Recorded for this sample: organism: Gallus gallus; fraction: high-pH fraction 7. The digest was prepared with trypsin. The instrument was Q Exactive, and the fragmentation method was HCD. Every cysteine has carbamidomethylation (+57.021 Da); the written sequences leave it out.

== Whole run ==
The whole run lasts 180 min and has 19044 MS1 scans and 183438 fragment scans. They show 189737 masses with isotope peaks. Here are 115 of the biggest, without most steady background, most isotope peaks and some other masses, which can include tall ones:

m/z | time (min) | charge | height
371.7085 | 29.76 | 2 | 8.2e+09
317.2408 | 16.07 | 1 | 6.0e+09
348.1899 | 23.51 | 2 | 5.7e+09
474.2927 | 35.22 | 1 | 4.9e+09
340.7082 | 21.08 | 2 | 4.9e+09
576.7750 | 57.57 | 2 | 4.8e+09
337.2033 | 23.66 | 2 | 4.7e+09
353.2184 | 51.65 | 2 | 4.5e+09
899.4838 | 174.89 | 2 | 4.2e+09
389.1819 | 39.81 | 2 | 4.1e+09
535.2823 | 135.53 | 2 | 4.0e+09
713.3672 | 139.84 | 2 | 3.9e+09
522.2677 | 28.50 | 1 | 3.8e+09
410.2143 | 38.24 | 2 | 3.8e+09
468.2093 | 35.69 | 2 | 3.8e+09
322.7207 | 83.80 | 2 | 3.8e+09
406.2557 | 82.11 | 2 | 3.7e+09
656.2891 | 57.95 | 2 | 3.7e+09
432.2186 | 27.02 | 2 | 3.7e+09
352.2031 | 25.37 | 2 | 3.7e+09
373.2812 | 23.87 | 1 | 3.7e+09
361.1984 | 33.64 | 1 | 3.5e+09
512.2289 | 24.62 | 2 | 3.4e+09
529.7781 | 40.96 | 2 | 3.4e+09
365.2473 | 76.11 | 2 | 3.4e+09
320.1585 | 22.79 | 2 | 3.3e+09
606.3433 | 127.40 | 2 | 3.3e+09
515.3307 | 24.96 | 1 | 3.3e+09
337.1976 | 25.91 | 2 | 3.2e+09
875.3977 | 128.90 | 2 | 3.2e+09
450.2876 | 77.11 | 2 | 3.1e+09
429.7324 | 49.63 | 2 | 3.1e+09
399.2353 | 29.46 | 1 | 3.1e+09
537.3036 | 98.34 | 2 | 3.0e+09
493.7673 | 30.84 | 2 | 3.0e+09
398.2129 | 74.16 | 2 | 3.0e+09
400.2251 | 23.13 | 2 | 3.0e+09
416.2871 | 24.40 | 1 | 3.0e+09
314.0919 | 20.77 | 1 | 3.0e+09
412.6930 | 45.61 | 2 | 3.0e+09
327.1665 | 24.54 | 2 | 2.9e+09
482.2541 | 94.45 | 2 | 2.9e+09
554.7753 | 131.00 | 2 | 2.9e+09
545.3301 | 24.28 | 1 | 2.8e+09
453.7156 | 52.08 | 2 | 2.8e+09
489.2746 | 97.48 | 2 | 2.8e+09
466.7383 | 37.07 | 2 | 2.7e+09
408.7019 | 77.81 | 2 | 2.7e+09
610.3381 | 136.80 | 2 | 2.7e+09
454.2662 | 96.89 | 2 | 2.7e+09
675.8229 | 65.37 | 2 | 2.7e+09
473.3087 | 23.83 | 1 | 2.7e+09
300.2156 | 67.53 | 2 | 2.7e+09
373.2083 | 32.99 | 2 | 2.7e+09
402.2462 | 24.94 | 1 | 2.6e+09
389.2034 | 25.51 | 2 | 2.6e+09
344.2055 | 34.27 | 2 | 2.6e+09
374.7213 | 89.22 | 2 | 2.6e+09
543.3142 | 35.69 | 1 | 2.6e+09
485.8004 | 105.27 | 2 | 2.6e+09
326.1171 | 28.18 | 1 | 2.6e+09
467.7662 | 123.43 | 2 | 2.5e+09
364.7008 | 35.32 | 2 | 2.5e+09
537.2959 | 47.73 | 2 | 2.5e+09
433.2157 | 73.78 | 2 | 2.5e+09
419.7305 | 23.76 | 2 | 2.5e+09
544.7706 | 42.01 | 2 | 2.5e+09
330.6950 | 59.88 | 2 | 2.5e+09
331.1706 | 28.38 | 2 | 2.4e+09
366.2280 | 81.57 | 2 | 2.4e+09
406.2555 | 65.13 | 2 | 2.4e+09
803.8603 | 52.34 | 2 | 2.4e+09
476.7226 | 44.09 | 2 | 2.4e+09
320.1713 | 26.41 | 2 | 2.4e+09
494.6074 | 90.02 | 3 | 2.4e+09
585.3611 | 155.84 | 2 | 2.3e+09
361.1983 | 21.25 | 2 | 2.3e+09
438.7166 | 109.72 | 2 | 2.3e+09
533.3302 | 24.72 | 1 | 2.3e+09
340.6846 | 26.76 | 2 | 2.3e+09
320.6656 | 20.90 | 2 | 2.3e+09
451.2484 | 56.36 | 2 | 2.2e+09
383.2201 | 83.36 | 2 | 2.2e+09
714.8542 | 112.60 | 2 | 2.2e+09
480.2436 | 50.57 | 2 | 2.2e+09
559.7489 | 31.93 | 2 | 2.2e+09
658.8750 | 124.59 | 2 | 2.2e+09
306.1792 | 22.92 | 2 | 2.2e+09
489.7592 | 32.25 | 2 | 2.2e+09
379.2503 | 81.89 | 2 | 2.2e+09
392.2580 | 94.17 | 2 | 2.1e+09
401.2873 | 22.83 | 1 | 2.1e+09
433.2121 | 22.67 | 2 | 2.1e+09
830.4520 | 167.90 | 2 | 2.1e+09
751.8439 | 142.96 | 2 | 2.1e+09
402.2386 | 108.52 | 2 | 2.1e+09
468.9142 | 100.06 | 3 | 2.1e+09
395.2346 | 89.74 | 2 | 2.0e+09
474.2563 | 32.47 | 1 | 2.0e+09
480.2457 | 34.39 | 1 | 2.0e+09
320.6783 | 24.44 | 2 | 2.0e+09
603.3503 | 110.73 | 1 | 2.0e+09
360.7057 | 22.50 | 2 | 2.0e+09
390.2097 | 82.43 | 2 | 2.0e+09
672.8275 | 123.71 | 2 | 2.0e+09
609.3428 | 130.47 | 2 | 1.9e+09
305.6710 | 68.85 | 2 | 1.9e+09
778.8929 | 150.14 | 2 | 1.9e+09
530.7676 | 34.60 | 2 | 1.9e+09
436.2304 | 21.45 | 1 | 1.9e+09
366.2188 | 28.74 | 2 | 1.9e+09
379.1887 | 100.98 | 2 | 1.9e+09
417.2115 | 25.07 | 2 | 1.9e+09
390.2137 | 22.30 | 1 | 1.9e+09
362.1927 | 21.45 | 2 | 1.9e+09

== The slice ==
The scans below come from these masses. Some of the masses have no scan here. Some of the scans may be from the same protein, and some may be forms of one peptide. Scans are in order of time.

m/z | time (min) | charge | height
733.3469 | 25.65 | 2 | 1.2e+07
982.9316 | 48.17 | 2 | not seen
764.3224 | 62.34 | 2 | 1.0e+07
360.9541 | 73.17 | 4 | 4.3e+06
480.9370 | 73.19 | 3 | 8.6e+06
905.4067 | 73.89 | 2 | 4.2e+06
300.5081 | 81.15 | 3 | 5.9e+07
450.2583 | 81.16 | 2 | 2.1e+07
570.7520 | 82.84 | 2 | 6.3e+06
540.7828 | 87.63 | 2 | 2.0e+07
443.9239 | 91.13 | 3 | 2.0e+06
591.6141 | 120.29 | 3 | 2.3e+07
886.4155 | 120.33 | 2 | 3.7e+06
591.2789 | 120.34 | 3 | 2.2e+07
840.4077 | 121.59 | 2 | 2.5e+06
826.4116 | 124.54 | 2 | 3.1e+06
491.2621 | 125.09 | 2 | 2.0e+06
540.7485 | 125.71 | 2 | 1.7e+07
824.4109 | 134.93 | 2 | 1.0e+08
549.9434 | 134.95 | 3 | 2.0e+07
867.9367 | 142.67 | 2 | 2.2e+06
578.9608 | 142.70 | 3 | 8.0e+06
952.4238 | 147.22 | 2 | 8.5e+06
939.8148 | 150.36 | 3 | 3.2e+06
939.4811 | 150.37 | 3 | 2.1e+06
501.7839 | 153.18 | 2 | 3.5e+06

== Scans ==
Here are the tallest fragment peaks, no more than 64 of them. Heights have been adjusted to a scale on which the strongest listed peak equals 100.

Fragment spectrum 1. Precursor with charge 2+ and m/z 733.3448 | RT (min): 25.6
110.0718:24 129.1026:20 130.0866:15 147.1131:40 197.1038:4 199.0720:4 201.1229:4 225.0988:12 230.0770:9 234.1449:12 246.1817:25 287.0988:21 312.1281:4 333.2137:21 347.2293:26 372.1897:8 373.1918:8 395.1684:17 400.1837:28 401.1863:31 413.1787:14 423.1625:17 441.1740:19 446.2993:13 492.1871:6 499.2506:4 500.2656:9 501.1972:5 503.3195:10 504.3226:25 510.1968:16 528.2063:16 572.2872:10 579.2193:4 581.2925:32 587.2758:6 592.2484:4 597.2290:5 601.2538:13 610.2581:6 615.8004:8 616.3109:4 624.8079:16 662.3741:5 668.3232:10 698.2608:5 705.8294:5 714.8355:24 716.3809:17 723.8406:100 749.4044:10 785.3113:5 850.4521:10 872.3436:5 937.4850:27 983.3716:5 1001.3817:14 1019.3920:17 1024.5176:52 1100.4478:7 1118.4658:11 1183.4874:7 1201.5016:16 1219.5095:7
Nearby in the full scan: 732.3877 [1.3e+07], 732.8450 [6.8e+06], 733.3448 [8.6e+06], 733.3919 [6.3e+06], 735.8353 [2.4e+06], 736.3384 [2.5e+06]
Fragment ions: y1 at 147.11, y2 at 246.18, y3 at 347.23, y4 at 446.30, y6 at 662.37, y7 at 749.40, y8 at 850.45, y9 at 937.49, y10 at 1024.52, y11^2 at 581.29, y12^2 at 624.81, y13^2 at 668.32, b4 at 441.17, b5 at 528.21, b10 at 1019.39, b10^2 at 510.20, b11 at 1118.47, b12 at 1219.51, b12^2 at 610.26, y1-H2O at 129.10, y1-NH3 at 130.09, y11-H2O^2 at 572.29, y12-H2O^2 at 615.80, b2-H2O at 199.07, b4-H2O at 423.16, b6-H2O at 597.23, b8-H2O at 785.31, b9-H2O at 872.34, b10-H2O at 1001.38, b10-H2O^2 at 501.20, b11-H2O at 1100.45, b12-H2O at 1201.50, b12-H2O^2 at 601.25, a4 at 413.18, precursor-H2O^2 at 723.84, internal SH-CO at 197.10, internal VT at 201.12, internal SH at 225.10, internal SSH at 312.13, imm(H) at 110.07
Peptide call: ESSHSSTSSEVTVK selected as M+1 (0.99)
Source protein: Ubiquitin carboxyl-terminal hydrolase 16 (USP16, A0A8V0Y5F1)

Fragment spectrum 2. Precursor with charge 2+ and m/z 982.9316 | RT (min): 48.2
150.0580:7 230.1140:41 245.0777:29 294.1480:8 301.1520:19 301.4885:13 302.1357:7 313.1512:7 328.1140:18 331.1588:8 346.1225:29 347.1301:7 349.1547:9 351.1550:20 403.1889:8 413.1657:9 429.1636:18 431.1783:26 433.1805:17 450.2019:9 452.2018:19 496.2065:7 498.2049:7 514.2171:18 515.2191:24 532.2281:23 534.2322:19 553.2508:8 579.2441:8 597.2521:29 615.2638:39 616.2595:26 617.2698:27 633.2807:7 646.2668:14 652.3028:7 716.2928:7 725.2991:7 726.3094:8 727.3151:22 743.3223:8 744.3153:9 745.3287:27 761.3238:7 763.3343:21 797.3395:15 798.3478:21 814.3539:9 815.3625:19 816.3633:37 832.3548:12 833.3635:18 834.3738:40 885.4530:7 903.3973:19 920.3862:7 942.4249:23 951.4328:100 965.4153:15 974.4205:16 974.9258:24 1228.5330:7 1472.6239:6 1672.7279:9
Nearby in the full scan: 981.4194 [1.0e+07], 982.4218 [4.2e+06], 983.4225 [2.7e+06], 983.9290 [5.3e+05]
Fragment ions: none
Peptide call: not identified

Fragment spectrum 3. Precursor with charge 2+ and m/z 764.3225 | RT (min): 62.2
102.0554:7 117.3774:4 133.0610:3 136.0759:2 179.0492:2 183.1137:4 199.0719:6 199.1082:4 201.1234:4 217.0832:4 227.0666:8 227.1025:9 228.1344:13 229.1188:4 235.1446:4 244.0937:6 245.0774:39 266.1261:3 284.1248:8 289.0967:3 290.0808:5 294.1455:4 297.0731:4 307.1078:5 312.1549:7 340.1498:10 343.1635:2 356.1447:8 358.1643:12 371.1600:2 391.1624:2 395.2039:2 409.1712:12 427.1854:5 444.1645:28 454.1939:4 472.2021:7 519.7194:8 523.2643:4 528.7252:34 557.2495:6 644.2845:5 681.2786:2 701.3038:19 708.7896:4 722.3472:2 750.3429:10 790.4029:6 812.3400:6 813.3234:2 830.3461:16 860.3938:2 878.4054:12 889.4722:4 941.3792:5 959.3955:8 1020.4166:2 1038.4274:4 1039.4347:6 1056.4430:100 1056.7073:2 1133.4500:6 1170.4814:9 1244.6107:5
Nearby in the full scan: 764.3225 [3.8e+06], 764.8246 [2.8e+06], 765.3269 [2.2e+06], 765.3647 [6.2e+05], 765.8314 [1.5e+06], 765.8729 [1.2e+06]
Fragment ions: y1 at 179.05, y2 at 307.11, y3 at 444.16, y4 at 557.25, y5 at 644.28, y6 at 701.30, y7 at 830.35, y8 at 959.40, y9 at 1056.44, y9^2 at 528.73, y10 at 1170.48, b2 at 245.08, b3 at 358.16, b4 at 472.20, y2-H2O at 289.10, y2-NH3 at 290.08, y7-H2O at 812.34, y7-NH3 at 813.32, y8-H2O at 941.38, y9-H2O at 1038.43, y9-H2O^2 at 519.72, b2-H2O at 227.07, b3-H2O at 340.15, b4-H2O at 454.19, b6-NH3 at 681.28, a1 at 102.06, a2 at 217.08, internal SI-H2O at 183.11, internal PE-CO at 199.11, internal SI at 201.12, internal PE at 227.10, internal LN at 228.13, internal DL at 229.12, internal HQ at 266.13, internal DLN at 343.16, internal PEE at 356.14, internal GSIH at 395.20
Peptide call: EDLNPEEGSIHQC (0.99)
Source protein: Ubiquitin carboxyl-terminal hydrolase 16 (USP16, A0A8V0Y5F1)

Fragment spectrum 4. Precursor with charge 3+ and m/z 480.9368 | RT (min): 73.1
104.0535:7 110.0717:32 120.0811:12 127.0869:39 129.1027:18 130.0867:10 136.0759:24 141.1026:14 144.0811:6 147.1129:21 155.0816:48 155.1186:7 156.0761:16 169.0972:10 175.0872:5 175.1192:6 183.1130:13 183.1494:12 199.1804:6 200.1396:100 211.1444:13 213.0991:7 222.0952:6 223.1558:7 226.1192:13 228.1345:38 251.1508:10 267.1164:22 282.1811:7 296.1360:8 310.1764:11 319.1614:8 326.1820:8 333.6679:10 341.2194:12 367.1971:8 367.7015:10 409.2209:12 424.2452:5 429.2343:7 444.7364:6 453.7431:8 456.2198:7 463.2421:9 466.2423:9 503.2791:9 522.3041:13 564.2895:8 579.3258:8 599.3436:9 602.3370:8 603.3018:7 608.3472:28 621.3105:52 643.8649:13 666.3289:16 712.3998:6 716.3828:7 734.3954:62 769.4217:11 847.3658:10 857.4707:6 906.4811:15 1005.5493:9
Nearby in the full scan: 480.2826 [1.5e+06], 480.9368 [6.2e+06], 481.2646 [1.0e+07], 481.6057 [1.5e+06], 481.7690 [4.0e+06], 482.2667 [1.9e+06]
Fragment ions: y1 at 147.11, y3 at 319.16, y4 at 456.22, y7 at 769.42, y8 at 906.48, y8^2 at 453.74, y9 at 1005.55, y9^2 at 503.28, y11^2 at 608.35, y12^2 at 643.86, b2 at 155.08, b3 at 226.12, y1-H2O at 129.10, y1-NH3 at 130.09, y8-H2O^2 at 444.74, y11-H2O^2 at 599.34, a2 at 127.09, internal API at 282.18, imm(H) at 110.07
Peptide call: GPAPIVHTVLHGDK (0.99)
Source protein: Methionyl-tRNA formyltransferase, mitochondrial (MTFMT, A0A8V0Z2G4)

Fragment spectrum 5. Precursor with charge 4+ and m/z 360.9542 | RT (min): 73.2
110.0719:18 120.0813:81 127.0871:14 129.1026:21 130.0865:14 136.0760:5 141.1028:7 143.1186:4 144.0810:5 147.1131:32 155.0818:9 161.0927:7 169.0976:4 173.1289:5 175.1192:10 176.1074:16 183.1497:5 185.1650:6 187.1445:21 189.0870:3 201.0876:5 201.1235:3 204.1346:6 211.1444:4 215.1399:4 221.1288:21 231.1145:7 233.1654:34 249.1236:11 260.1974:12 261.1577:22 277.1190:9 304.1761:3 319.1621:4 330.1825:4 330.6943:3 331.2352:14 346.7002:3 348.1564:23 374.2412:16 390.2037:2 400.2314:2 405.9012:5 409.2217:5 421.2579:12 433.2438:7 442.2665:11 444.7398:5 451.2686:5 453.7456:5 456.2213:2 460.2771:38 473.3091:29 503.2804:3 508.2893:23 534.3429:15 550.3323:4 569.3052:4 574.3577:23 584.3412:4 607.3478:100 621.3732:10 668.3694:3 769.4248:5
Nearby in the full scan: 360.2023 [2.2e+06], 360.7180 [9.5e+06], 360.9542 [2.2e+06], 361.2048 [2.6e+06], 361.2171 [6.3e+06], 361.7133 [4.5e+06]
Same neutral mass as scan 4, in a different charge state and at about the same time. Recurring here: that scan's b2, y1, y3, y4, y7, y8^2 and y9^2.
Fragment ions: y1 at 147.11, y3 at 319.16, y4 at 456.22, y5 at 569.31, y6 at 668.37, y7 at 769.42, y8^2 at 453.75, y9^2 at 503.28, y11^3 at 405.90, y13^4 at 346.70, b2 at 155.08, y1-H2O at 129.10, y1-NH3 at 130.09, y8-H2O^2 at 444.74, a2 at 127.09, imm(H) at 110.07
Peptide call: GPAPIVHTVLHGDK (0.90)
Source protein: Methionyl-tRNA formyltransferase, mitochondrial (MTFMT, A0A8V0Z2G4)

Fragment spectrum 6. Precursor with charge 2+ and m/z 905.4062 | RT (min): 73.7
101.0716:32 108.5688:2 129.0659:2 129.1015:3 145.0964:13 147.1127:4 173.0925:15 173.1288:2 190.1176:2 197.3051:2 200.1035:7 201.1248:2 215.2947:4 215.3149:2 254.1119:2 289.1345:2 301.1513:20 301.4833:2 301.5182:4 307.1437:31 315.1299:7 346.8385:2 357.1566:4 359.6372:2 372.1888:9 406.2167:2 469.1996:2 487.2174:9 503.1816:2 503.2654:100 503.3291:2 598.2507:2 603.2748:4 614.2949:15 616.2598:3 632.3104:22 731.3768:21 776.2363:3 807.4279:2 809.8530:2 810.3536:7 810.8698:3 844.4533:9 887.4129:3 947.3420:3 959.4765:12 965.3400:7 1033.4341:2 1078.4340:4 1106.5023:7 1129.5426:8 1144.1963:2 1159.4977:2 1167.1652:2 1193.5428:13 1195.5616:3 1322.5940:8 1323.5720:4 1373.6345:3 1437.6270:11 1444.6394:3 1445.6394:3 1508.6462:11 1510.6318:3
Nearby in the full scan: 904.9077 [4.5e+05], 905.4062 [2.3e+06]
Fragment ions: y1 at 147.11, y2 at 307.14, y3 at 406.22, y4 at 503.27, y5 at 632.31, y6 at 731.38, y7 at 844.45, y8 at 959.48, y9 at 1106.50, y10 at 1193.54, y11 at 1322.59, y12 at 1437.63, y13 at 1508.65, b2 at 173.09, b3 at 301.15, b4 at 372.19, b5 at 487.22, b6 at 616.26, b9 at 965.34, b10 at 1078.43, y1-H2O at 129.10, y2-H2O at 289.13, y5-H2O at 614.29, y12-CH4SO at 1373.63, y14-H2O^2 at 809.85, y14-NH3^2 at 810.35, b5-H2O at 469.20, b6-H2O at 598.25, b9-H2O at 947.34, b11-H2O at 1159.50, a2 at 145.10, internal AQ at 200.10, internal QAD at 315.13, internal PVC at 357.16, imm(Q) at 101.07
Peptide call: TAQADESM[Oxidation]DIVEPVCK selected as M+1 (0.99)
Source protein: Ubiquitin carboxyl-terminal hydrolase 16 (USP16, A0A8V0Y5F1)

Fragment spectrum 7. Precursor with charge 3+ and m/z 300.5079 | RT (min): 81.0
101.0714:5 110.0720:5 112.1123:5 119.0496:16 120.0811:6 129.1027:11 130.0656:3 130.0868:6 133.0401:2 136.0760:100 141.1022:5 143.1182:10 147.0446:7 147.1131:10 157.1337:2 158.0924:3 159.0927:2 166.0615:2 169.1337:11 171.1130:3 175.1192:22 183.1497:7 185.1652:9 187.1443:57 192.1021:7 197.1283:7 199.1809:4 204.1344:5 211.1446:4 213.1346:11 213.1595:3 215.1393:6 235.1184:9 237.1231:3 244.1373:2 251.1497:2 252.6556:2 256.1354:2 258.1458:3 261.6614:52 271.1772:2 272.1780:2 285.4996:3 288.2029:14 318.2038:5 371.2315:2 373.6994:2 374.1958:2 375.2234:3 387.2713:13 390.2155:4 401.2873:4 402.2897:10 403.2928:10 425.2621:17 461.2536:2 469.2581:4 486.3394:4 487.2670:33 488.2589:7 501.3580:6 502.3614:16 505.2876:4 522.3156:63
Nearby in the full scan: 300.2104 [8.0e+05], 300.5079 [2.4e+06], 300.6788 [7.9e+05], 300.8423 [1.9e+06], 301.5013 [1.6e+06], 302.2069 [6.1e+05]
Fragment ions: y1 at 175.12, y2 at 288.20, y3 at 425.26, y3^2 at 213.13, y4 at 522.32, y4^2 at 261.66, y5^2 at 318.20, y1-NH3 at 158.09, y2-NH3 at 271.18, y4-NH3 at 505.29, a2 at 237.12, internal LP-CO at 183.15, internal TL-CO at 187.14, internal TL-H2O at 197.13, internal LP at 211.14, internal TL at 215.14, internal PH at 235.12, internal HL at 251.15, imm(H) at 110.07, imm(Y) at 136.08
Peptide call: YTLPHLR (0.99)
Source protein: Protein disulfide-isomerase A5 (PDIA5, A0A8V0ZHR1)

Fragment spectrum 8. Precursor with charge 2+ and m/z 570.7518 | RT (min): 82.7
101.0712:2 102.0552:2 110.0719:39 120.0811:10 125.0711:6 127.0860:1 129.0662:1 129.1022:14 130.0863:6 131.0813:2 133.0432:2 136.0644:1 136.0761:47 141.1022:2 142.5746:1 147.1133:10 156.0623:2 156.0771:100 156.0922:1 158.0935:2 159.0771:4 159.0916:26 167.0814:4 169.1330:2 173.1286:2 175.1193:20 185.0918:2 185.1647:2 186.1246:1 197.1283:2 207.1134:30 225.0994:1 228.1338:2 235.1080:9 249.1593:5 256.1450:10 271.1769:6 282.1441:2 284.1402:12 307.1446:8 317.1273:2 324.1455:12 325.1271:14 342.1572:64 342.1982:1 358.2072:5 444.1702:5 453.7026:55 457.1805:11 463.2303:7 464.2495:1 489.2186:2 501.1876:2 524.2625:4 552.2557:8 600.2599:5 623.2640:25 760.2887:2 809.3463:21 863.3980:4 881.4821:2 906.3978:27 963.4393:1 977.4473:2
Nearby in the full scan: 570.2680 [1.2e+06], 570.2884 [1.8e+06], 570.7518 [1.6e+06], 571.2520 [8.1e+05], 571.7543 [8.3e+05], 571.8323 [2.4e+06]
Fragment ions: y1 at 147.11, y2 at 307.14, y4 at 463.23, y5 at 623.26, y6 at 809.35, y7 at 906.40, y7^2 at 453.70, y8^2 at 489.22, b2 at 235.11, y1-H2O at 129.10, y1-NH3 at 130.09, a2 at 207.11, internal PW-CO at 256.15, internal PW at 284.14, internal CGV at 317.13, internal PWC at 444.17, internal PWCGV at 600.26, internal PWCGVC at 760.29, imm(C(cam)) at 133.04, imm(Y) at 136.08, imm(W) at 159.09
Peptide call: YAPWCGVCK (0.99)
Source protein: Protein disulfide-isomerase A5 (PDIA5, A0A8V0ZHR1)

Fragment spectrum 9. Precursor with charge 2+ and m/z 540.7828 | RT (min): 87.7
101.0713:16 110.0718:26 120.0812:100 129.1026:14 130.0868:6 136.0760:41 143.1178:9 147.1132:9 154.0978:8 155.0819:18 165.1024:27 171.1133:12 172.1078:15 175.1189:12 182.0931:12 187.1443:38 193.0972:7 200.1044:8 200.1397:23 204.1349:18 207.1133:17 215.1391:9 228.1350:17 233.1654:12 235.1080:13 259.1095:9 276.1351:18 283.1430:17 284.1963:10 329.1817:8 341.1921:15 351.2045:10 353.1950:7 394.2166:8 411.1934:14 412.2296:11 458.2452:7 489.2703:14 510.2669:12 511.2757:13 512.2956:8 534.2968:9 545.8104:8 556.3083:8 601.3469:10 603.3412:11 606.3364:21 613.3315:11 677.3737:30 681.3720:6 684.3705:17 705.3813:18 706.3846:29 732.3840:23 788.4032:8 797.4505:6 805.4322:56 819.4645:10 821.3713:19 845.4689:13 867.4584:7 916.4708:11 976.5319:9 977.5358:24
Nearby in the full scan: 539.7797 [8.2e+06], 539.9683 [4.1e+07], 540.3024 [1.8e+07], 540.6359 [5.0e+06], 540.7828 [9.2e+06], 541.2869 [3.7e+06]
Fragment ions: y1 at 175.12, y5 at 606.34, y6 at 677.37, y7 at 805.43, b2 at 276.14, y7-NH3 at 788.40, y8-NH3 at 916.47, b2-NH3 at 259.11, imm(Q) at 101.07, imm(F) at 120.08
Peptide call: FQQAGFNLR (0.80) / something else (0.20)
Source protein: Ubiquitin carboxyl-terminal hydrolase 16 (USP16, A0A8V0Y5F1), if the peptide is right
Looks chimeric with: QATINIGTIGHVAHGK (3+, m/z 539.63): y1 at 147.11, b2 at 200.10, y2 at 204.13, y3 at 341.19, y4 at 412.23, y7 at 705.38, y10 at 976.53

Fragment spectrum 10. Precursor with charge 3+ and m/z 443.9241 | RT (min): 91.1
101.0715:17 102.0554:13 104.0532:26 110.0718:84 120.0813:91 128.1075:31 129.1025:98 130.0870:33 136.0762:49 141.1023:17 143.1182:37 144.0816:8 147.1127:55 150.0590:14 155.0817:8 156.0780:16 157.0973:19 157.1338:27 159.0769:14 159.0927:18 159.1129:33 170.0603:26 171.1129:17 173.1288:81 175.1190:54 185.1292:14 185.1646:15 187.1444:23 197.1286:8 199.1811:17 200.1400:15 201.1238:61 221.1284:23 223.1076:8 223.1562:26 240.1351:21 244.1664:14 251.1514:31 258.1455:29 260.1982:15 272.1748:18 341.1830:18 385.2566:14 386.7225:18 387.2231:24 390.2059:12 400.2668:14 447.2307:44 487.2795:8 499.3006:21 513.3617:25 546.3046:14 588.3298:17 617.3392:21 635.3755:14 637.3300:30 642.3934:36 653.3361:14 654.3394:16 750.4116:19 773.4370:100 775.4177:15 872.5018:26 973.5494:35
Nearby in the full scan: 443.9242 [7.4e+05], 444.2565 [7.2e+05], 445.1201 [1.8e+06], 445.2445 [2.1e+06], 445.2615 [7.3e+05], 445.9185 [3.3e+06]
Fragment ions: y1 at 147.11, y2 at 244.17, y3 at 400.27, y5 at 642.39, y6 at 773.44, y6^2 at 387.22, y7 at 872.50, y8 at 973.55, y8^2 at 487.28, b2 at 201.12, b3 at 258.15, y1-H2O at 129.10, y1-NH3 at 130.09, b3-H2O at 240.14, a2 at 173.13, imm(E) at 102.06, imm(M) at 104.05
Peptide call: VTGVTVMEIRPK (0.99)
Source protein: Methionyl-tRNA formyltransferase, mitochondrial (MTFMT, A0A8V0Z2G4)

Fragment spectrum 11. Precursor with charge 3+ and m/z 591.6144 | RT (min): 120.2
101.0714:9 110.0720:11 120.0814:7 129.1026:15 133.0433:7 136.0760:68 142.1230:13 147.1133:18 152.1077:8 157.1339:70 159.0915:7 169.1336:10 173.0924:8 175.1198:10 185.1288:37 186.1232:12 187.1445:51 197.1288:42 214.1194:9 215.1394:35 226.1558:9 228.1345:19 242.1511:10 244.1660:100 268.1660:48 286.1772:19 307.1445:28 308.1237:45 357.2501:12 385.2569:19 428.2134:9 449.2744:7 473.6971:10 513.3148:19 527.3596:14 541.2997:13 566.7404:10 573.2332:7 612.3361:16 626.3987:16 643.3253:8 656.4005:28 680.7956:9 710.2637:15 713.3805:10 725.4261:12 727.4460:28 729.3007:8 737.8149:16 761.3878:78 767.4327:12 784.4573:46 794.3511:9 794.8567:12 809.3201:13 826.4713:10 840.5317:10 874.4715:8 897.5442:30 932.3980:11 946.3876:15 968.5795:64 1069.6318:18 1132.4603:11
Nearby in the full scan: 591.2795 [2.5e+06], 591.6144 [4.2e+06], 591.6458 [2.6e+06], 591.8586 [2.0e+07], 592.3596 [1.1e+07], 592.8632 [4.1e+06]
Fragment ions: y1 at 147.11, y2 at 307.14, y5 at 710.26, y6 at 809.32, y7 at 946.39, y7^2 at 473.70, y8 at 1132.46, y8^2 at 566.74, y10^2 at 680.80, y11^2 at 737.81, y12^2 at 794.35, b2 at 185.13, y1-H2O at 129.10, y11-NH3^2 at 729.30, a2 at 157.13, imm(Q) at 101.07, imm(H) at 110.07, imm(C(cam)) at 133.04, imm(W) at 159.09, y12^2 iso1 at 794.86
Peptide call: ALLNVEWHVCQDCK selected as M+1 (0.99)
Source protein: Ubiquitin carboxyl-terminal hydrolase 16 (USP16, A0A8V0Y5F1)

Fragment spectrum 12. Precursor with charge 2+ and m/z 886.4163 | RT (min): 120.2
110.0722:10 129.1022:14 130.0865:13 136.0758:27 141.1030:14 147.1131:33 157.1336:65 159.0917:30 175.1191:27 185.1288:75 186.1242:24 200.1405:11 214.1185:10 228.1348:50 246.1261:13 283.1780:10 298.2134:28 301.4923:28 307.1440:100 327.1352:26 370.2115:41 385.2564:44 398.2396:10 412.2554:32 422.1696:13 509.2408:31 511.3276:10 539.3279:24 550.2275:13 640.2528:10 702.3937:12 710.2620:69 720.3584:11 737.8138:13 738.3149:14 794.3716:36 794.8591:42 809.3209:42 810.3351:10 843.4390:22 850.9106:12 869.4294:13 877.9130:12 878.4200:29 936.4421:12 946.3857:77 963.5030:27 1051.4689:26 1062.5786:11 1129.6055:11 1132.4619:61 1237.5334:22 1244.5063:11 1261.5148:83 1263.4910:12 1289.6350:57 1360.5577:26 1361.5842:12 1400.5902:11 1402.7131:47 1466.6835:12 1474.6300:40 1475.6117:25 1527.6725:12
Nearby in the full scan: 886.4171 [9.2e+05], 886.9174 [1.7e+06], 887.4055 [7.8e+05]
Fragment ions: y1 at 147.11, y2 at 307.14, y3 at 422.17, y4 at 550.23, y5 at 710.26, y6 at 809.32, y7 at 946.39, y8 at 1132.46, y9 at 1261.51, y10 at 1360.56, y11 at 1474.63, y11^2 at 737.81, y12^2 at 794.37, y13^2 at 850.91, b2 at 185.13, b3 at 298.21, b4 at 412.26, b5 at 511.33, b8 at 963.50, b9 at 1062.58, y1-H2O at 129.10, y1-NH3 at 130.09, y9-NH3 at 1244.51, a2 at 157.13, precursor-NH3^2 at 877.91, internal NV-CO at 186.12, internal LN-CO at 200.14, internal NV at 214.12, internal LN at 228.13, imm(H) at 110.07, imm(W) at 159.09, y11^2 iso1 at 738.31
Peptide call: ALLNVEWHVCQDCK (0.99)
Source protein: Ubiquitin carboxyl-terminal hydrolase 16 (USP16, A0A8V0Y5F1)

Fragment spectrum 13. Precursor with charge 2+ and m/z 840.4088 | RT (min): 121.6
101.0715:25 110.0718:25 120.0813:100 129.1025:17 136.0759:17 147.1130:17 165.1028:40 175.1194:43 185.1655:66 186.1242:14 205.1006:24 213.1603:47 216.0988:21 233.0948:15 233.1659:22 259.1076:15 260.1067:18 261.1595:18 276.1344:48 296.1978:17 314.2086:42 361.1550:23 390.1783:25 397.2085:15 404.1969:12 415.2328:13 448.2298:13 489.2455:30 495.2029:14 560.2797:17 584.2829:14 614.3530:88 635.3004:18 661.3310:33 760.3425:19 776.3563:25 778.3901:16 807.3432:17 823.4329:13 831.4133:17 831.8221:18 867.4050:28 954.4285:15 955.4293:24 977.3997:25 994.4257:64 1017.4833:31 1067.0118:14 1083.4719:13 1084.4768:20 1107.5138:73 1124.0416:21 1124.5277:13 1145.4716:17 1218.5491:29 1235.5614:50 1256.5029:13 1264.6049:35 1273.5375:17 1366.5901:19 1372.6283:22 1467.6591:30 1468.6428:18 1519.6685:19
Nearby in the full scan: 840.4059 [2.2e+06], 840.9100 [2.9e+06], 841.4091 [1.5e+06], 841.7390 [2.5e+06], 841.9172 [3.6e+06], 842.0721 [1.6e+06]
Fragment ions: y1 at 175.12, y4 at 489.25, y5 at 560.28, y6 at 661.33, y7 at 776.36, y8 at 994.43, y9 at 1107.51, y10 at 1235.56, y12 at 1467.66, b2 at 213.16, b3 at 314.21, y8-NH3 at 977.40, y10-NH3 at 1218.55, b3-H2O at 296.20, a2 at 185.17, internal TMQ at 361.16, imm(Q) at 101.07
Peptide call: LVTMQIW[Dioxidation]DTAGQER (0.90)
Source protein: Ras-related protein Rab-7a (RAB7A, P51149, Homo sapiens)

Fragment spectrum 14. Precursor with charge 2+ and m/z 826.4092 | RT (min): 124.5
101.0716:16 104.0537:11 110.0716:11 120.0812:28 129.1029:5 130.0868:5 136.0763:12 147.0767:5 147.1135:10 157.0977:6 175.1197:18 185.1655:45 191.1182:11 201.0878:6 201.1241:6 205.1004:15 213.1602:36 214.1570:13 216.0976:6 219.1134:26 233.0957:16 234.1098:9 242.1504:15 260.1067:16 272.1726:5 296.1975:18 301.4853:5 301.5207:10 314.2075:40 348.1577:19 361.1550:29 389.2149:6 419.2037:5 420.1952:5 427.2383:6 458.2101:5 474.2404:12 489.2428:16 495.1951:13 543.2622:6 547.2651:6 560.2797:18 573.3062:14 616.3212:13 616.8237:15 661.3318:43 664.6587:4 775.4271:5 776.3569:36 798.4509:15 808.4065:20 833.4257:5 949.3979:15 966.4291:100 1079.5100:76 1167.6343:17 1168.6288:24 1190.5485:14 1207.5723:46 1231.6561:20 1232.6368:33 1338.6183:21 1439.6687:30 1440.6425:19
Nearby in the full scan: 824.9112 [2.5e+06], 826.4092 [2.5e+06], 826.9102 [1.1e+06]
Against scan 13, this peptide measures about 28.00 Da lighter. The peaks in common include scan 13's b2, b3, y1, y4, y5, y6 and y7. Shifted by that mass: scan 13's y8 to 966.43, y9 to 1079.51, y10 to 1207.57, y12 to 1439.67.
Fragment ions: y1 at 175.12, y4 at 489.24, y5 at 560.28, y6 at 661.33, y7 at 776.36, y8 at 966.43, y9 at 1079.51, y10 at 1207.57, y11 at 1338.62, y12 at 1439.67, b2 at 213.16, b3 at 314.21, b5 at 573.31, y5-NH3 at 543.26, y8-NH3 at 949.40, y10-NH3 at 1190.55, b3-H2O at 296.20, b4-H2O at 427.24, a2 at 185.17, internal VT at 201.12, internal TM-CO at 205.10, internal QI-CO at 214.16, internal TM at 233.10, internal QI at 242.15, internal MQ at 260.11, internal TMQ at 361.16, internal TMQI at 474.24, imm(Q) at 101.07, imm(M) at 104.05
Peptide call: LVTMQIW[Trp->Kynurenin]DTAGQER (0.90)
Source protein: Ras-related protein Rab-7a (RAB7A, P51149, Homo sapiens)

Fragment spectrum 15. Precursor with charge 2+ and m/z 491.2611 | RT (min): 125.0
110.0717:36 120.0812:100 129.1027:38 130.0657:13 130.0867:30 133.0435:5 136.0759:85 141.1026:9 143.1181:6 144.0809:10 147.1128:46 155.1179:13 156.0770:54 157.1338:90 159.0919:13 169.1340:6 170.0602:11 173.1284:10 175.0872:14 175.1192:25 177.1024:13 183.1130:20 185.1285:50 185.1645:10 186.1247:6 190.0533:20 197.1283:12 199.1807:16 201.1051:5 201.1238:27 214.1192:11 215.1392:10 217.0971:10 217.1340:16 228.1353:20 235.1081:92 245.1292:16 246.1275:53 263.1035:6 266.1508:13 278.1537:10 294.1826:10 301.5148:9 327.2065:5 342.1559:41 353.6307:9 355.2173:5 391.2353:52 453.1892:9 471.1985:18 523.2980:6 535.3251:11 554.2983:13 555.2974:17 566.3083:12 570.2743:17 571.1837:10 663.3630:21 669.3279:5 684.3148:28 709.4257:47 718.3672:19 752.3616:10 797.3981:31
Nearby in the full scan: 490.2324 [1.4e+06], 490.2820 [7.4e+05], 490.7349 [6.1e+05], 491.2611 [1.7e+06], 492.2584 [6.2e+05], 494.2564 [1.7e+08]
Relative to scan 12, this peptide measures about 790.31 Da lighter. Shared peaks include that scan's b2. Moved by the same mass: that scan's y7 to 156.08 (y1 here), y8 to 342.16 (y2 here), y9 to 471.20 (y3 here), y11 to 684.31 (y5 here).
Fragment ions: y1 at 156.08, y2 at 342.16, y3 at 471.20, y4 at 570.27, y5 at 684.31, y6 at 797.40, b2 at 185.13, y3-H2O at 453.19, a2 at 157.13, imm(H) at 110.07, imm(W) at 159.09
Peptide call: ALLNVEWH (0.99)
Source protein: Ubiquitin carboxyl-terminal hydrolase 16 (USP16, A0A8V0Y5F1)

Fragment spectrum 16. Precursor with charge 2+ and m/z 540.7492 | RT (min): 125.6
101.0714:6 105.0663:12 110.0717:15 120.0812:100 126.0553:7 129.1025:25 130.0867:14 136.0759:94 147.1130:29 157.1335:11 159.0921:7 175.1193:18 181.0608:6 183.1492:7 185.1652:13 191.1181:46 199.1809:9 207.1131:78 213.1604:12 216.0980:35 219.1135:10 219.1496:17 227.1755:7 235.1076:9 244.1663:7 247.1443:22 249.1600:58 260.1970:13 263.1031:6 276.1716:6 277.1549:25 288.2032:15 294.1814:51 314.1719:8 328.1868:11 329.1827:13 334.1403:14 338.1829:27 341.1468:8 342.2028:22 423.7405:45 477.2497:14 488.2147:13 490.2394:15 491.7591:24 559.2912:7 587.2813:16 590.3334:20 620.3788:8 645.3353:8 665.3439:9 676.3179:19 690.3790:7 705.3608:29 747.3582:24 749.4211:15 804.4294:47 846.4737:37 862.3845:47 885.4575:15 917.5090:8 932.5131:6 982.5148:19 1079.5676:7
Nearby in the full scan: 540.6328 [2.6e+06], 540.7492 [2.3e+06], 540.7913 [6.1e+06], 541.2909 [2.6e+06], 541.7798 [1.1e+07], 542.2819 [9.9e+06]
Fragment ions: y1 at 175.12, y3 at 490.24, y4 at 676.32, y5 at 747.36, y6 at 862.38, b2 at 219.11, b3 at 334.14, a2 at 191.12, imm(F) at 120.08, imm(W) at 159.09
Peptide call: AFDAWWER (0.99)
Source protein: Histone-lysine N-methyltransferase SETD1A (LOC107050768, A0A8V0X702)
Looks chimeric with: SQLVLPPPVHVDYR (3+, m/z 540.64): b2 at 216.10, b3 at 329.18, y2 at 338.18, y7 at 885.46, y8 at 982.51, y9 at 1079.57

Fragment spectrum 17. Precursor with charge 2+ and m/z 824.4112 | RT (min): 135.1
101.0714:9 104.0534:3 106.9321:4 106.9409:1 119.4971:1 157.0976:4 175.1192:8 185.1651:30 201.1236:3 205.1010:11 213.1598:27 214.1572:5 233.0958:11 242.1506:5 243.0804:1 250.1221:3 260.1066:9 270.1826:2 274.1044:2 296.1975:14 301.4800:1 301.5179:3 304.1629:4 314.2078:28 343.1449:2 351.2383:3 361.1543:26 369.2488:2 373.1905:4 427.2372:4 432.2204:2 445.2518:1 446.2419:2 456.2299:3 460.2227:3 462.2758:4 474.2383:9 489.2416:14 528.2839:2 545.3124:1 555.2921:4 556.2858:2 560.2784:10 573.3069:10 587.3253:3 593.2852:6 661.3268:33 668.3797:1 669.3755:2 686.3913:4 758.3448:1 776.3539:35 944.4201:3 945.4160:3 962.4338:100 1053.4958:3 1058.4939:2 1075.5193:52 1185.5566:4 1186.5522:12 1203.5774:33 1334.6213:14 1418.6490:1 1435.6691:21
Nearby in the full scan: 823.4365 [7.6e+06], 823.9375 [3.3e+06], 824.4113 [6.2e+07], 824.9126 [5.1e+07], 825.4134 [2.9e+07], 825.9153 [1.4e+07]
Compared with scan 14, this peptide measures about 4.00 Da lighter. The peaks in common include scan 14's b2, b3, b5, y1, y4, y5, y6 and y7. Shifted by that mass: scan 14's y8 to 962.43, y9 to 1075.52, y10 to 1203.58, y11 to 1334.62, y12 to 1435.67.
Fragment ions: y1 at 175.12, y2 at 304.16, y3 at 432.22, y4 at 489.24, y5 at 560.28, y6 at 661.33, y7 at 776.35, y8 at 962.43, y9 at 1075.52, y10 at 1203.58, y11 at 1334.62, y12 at 1435.67, b2 at 213.16, b3 at 314.21, b4 at 445.25, b5 at 573.31, b6 at 686.39, y7-H2O at 758.34, y8-H2O at 944.42, y8-NH3 at 945.42, y9-NH3 at 1058.49, y10-H2O at 1185.56, y10-NH3 at 1186.55, y10-H2O^2 at 593.29, y12-NH3 at 1418.65, b3-H2O at 296.20, b4-H2O at 427.24, b5-H2O at 555.29, b5-NH3 at 556.29, b6-H2O at 668.38, a2 at 185.17, a5 at 545.31, internal VT at 201.12, internal TM-CO at 205.10, internal QI-CO at 214.16, internal TM at 233.10, internal QI at 242.15, internal MQ at 260.11, internal TMQ-H2O at 343.14, internal TMQ at 361.15, internal MQI at 373.19, internal VTMQ at 460.22, internal TMQI at 474.24, imm(Q) at 101.07, imm(M) at 104.05
Peptide call: LVTMQIWDTAGQER (0.99)
Source protein: Ras-related protein Rab-7a (RAB7A, P51149, Homo sapiens)

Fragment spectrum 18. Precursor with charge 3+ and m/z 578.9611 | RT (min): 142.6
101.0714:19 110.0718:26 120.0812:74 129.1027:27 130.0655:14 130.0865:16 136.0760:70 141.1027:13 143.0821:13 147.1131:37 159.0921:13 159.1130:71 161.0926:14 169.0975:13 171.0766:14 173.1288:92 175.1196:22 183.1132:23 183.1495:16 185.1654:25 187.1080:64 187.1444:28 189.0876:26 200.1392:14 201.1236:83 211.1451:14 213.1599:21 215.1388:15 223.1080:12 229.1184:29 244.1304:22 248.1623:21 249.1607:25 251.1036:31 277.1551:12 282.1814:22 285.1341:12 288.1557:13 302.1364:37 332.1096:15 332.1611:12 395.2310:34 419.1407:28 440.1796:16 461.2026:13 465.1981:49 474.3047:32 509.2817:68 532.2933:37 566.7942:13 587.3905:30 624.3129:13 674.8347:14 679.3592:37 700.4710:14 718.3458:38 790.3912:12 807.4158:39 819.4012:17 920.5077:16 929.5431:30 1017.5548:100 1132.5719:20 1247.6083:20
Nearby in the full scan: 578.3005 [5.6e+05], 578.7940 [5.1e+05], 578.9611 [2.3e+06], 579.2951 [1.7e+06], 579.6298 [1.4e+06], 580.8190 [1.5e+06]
Fragment ions: y1 at 147.11, y2 at 248.16, y3 at 395.23, y4 at 532.29, y5 at 679.36, y6 at 807.42, y7 at 920.51, y8 at 1017.55, y8^2 at 509.28, y9 at 1132.57, y9^2 at 566.79, y10 at 1247.61, y10^2 at 624.31, y11^2 at 674.83, y12^2 at 718.35, b2 at 187.11, y1-H2O at 129.10, y1-NH3 at 130.09, y6-NH3 at 790.39, b2-H2O at 169.10, b3-H2O at 282.18, a2 at 159.11, internal ST-CO at 161.09, internal ST-H2O at 171.08, internal SL-CO at 173.13, internal SL-H2O at 183.11, internal PL-CO at 183.15, internal ST at 189.09, internal SL at 201.12, internal PL at 211.15, internal FH at 285.13, internal SLS at 288.16, internal TDD at 332.11, internal STDD at 419.14, imm(Q) at 101.07, imm(H) at 110.07, imm(F) at 120.08
Peptide call: VSLSTDDPLQFHFTK (0.99)
Source protein: AMP deaminase (AMPD2, A0A8V1ADW8)

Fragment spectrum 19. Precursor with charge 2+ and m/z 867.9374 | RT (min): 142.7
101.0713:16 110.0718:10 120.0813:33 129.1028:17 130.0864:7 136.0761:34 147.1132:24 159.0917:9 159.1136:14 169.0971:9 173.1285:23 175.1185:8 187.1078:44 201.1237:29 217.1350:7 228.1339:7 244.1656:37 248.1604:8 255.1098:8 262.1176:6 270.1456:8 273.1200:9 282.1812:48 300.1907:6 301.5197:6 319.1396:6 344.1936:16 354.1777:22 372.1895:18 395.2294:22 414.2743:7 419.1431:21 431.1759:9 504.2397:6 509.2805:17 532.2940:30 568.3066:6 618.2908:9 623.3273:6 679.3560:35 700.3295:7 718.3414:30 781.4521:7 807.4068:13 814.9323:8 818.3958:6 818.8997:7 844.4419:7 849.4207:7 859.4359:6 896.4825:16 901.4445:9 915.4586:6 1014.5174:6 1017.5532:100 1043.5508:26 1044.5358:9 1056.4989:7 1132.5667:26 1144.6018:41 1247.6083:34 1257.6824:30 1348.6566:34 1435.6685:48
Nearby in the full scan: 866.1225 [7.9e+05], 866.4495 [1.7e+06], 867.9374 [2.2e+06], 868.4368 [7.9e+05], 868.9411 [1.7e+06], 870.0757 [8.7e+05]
Same neutral mass as scan 18, at another charge and at about the same time. Shared peaks include that scan's y4, y5, y6, y8, y8^2, y9, y10 and y12^2.
Fragment ions: y1 at 147.11, y2 at 248.16, y3 at 395.23, y4 at 532.29, y5 at 679.36, y6 at 807.41, y8 at 1017.55, y8^2 at 509.28, y9 at 1132.57, y10 at 1247.61, y11 at 1348.66, y12 at 1435.67, y12^2 at 718.34, y14^2 at 818.40, b2 at 187.11, b3 at 300.19, y1-H2O at 129.10, y1-NH3 at 130.09, b2-H2O at 169.10, b3-H2O at 282.18, a2 at 159.11, precursor-NH3^2 at 859.44, internal SL-CO at 173.13, internal SL at 201.12, internal STDD at 419.14, internal PLQFH at 623.33, imm(Q) at 101.07, imm(H) at 110.07, imm(F) at 120.08, y14^2 iso1 at 818.90
Peptide call: VSLSTDDPLQFHFTK (0.99)
Source protein: AMP deaminase (AMPD2, A0A8V1ADW8)

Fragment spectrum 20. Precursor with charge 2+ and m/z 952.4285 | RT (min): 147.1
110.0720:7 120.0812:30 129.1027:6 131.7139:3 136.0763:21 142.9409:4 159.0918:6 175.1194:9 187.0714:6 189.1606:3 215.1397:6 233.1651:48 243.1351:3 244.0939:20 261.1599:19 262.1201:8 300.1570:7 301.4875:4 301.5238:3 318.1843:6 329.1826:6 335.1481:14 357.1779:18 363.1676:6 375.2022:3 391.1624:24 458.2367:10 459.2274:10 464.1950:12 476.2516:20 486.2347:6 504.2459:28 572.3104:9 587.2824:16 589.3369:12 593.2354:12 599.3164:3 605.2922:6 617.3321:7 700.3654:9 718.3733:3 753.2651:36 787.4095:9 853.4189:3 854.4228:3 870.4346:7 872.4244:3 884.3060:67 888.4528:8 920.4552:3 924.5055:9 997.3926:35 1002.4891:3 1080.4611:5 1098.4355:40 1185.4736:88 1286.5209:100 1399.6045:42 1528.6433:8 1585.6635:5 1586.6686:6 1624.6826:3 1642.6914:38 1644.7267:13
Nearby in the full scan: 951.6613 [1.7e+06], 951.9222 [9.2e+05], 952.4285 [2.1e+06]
Fragment ions: y1 at 175.12, y2 at 335.15, y3 at 464.20, y4 at 593.24, y5 at 753.27, y6 at 884.31, y7 at 997.39, y8 at 1098.44, y9 at 1185.47, y10 at 1286.52, y11 at 1399.60, y12 at 1528.64, y13 at 1585.66, y14 at 1642.69, b2 at 261.16, b3 at 318.18, b4 at 375.20, b5 at 504.25, b6 at 617.33, b7 at 718.37, y14-H2O at 1624.68, b5-H2O at 486.23, b6-H2O at 599.32, b7-H2O at 700.37, b9-H2O at 888.45, a2 at 233.17, a5 at 476.25, a6 at 589.34, internal GE at 187.07, internal LT at 215.14, internal EL at 243.14, internal GGE at 244.09, internal FGG at 262.12, internal GEL at 300.16, internal GGEL at 357.18, internal FGGE at 391.16, imm(F) at 120.08, y13 iso1 at 1586.67
Peptide call: IFGGELTSTIMCEECR selected as M+1 (0.99)
Source protein: Ubiquitin carboxyl-terminal hydrolase 16 (USP16, A0A8V0Y5F1)

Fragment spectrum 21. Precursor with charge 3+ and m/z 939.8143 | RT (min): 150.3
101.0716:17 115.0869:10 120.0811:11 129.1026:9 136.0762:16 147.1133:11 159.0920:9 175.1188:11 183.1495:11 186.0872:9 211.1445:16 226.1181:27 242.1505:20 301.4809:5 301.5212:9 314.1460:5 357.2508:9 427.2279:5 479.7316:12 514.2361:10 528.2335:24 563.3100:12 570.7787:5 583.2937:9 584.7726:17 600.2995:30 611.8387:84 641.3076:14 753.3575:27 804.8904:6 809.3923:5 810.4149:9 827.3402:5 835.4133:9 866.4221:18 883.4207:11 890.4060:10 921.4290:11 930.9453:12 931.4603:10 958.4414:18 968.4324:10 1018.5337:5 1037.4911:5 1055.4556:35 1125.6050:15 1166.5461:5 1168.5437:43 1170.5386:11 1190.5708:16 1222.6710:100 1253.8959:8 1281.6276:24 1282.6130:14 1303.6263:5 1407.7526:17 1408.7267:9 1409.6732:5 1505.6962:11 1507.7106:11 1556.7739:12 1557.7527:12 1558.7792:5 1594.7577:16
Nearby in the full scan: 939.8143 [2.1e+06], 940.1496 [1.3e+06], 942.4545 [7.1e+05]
Fragment ions: y1 at 147.11, y3 at 357.25, y10 at 1125.61, y10^2 at 563.31, y11 at 1222.67, y11^2 at 611.84, y13 at 1407.75, b7 at 827.34, b9 at 1055.46, b9^2 at 528.23, b10 at 1168.54, b10^2 at 584.77, b11 at 1281.63, b11^2 at 641.31, b12 at 1409.67, b14 at 1594.76, y1-H2O at 129.10, internal PI-CO at 183.15, internal QG at 186.09, internal PI at 211.14, internal QP at 226.12, internal LQ at 242.15, internal QGQ at 314.15, internal LQGQ at 427.23, imm(Q) at 101.07
Peptide call: NM[Oxidation]NNHLSDLILQGQPPQALETEPIK selected as M+1 (0.90)
Source protein: Ubiquitin carboxyl-terminal hydrolase 16 (USP16, A0A8V0Y5F1)

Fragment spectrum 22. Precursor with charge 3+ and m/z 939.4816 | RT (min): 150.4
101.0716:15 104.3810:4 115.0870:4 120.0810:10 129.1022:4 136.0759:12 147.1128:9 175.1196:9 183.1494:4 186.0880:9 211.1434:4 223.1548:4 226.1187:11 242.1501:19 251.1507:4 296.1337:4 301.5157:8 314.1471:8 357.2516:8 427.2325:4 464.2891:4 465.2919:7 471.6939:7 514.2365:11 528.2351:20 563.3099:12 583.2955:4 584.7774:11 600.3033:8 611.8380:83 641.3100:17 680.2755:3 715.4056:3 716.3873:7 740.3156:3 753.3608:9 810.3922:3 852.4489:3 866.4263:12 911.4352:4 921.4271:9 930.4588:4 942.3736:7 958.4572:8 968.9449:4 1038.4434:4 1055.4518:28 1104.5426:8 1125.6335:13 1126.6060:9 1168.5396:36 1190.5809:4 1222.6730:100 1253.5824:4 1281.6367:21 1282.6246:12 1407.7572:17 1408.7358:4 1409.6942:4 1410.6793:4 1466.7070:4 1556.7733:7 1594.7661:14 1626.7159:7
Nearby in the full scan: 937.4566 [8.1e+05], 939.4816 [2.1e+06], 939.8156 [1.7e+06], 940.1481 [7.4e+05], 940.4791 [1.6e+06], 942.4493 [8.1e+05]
Fragment ions: y1 at 147.11, y3 at 357.25, y6 at 716.39, y10 at 1125.63, y10^2 at 563.31, y11 at 1222.67, y11^2 at 611.84, y13 at 1407.76, b6 at 740.32, b8 at 942.37, b8^2 at 471.69, b9 at 1055.45, b9^2 at 528.24, b10 at 1168.54, b10^2 at 584.78, b11 at 1281.64, b11^2 at 641.31, b12 at 1409.69, b13 at 1466.71, b14 at 1594.77, y1-H2O at 129.10, b9-NH3 at 1038.44, b10-CH4SO at 1104.54, internal PI-CO at 183.15, internal QG at 186.09, internal PI at 211.14, internal HL-CO at 223.15, internal QP at 226.12, internal LQ at 242.15, internal HL at 251.15, internal QGQ at 314.15, internal LQGQ at 427.23, imm(Q) at 101.07
Peptide call: NM[Oxidation]NNHLSDLILQGQPPQALETEPIK (0.99)
Source protein: Ubiquitin carboxyl-terminal hydrolase 16 (USP16, A0A8V0Y5F1)

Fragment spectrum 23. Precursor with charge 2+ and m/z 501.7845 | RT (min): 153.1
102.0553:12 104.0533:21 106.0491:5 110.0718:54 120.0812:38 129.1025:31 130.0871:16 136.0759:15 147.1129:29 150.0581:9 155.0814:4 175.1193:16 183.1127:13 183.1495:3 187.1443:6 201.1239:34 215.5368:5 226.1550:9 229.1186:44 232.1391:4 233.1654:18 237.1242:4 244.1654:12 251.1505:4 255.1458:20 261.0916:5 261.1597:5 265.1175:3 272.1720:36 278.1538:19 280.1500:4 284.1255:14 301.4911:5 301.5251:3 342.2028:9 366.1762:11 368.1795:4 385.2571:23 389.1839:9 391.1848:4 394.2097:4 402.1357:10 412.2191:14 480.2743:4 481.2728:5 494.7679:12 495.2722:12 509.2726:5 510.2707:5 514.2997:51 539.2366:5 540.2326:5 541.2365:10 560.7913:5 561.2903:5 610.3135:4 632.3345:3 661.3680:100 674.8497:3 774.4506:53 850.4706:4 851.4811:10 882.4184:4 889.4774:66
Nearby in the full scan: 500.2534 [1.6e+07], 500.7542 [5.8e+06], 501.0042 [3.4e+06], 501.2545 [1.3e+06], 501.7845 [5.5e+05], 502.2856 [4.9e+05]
Fragment ions: y1 at 175.12, y2 at 272.17, y3 at 385.26, y4 at 514.30, y5 at 661.37, y6 at 774.45, y7 at 889.48, b2 at 229.12, b3 at 342.20, y2-NH3 at 255.15, a2 at 201.12, internal IF-CO at 233.17, internal IF at 261.16, imm(E) at 102.06, imm(F) at 120.08
Peptide call: IDIFELPR (0.99)
Source protein: PHD and ring finger domains 1 (PHRF1, A0A8V0ZSW0)

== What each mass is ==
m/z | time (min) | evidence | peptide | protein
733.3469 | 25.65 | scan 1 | ESSHSSTSSEVTVK selected as M+1 | USP16
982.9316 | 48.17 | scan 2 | unassigned | -
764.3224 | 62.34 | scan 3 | EDLNPEEGSIHQC | USP16
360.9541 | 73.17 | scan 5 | GPAPIVHTVLHGDK | MTFMT
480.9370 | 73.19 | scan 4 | GPAPIVHTVLHGDK | MTFMT
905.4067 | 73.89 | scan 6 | TAQADESM[Oxidation]DIVEPVCK selected as M+1 | USP16
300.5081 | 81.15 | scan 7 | YTLPHLR | PDIA5
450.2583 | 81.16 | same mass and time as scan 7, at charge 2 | YTLPHLR | PDIA5
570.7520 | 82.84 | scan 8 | YAPWCGVCK | PDIA5
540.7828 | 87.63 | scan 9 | FQQAGFNLR (uncertain) | USP16, if the peptide is right
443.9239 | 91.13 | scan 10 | VTGVTVMEIRPK | MTFMT
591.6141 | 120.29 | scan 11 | ALLNVEWHVCQDCK selected as M+1 | USP16
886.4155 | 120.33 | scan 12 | ALLNVEWHVCQDCK | USP16
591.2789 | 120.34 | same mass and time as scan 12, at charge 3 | ALLNVEWHVCQDCK | USP16
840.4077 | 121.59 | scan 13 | LVTMQIW[Dioxidation]DTAGQER | RAB7A
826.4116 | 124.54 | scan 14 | LVTMQIW[Trp->Kynurenin]DTAGQER | RAB7A
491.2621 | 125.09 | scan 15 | ALLNVEWH | USP16
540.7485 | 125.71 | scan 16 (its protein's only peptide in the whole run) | AFDAWWER | Histone-lysine N-methyltransferase SETD1A (A0A8V0X702) (rests on one peptide)
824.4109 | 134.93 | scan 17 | LVTMQIWDTAGQER | RAB7A
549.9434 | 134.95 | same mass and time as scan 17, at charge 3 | LVTMQIWDTAGQER | RAB7A
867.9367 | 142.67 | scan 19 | VSLSTDDPLQFHFTK | AMPD2
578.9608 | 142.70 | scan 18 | VSLSTDDPLQFHFTK | AMPD2
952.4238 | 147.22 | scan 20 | IFGGELTSTIMCEECR selected as M+1 | USP16
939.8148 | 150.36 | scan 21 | NM[Oxidation]NNHLSDLILQGQPPQALETEPIK selected as M+1 | USP16
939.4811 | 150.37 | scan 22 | NM[Oxidation]NNHLSDLILQGQPPQALETEPIK | USP16
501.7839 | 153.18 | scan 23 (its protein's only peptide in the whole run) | IDIFELPR | PHRF1 (rests on one peptide)

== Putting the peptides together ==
- Scans 1, 3, 6, 11, 12, 15, 20, 21 and 22: 7 peptides of Ubiquitin carboxyl-terminal hydrolase 16 (USP16, A0A8V0Y5F1). These scans cover residues 10-25, 39-52, 180-193, 354-369, 622-634 and 762-786 of its 819 residues. Scan 9 may belong here too.
- Scans 4, 5 and 10: 2 peptides of Methionyl-tRNA formyltransferase, mitochondrial (MTFMT, A0A8V0Z2G4). These scans cover residues 184-209 of its 421 residues.
- Scans 7 and 8: 2 peptides of Protein disulfide-isomerase A5 (PDIA5, A0A8V0ZHR1). These scans cover residues 184-192 and 371-377 of its 526 residues.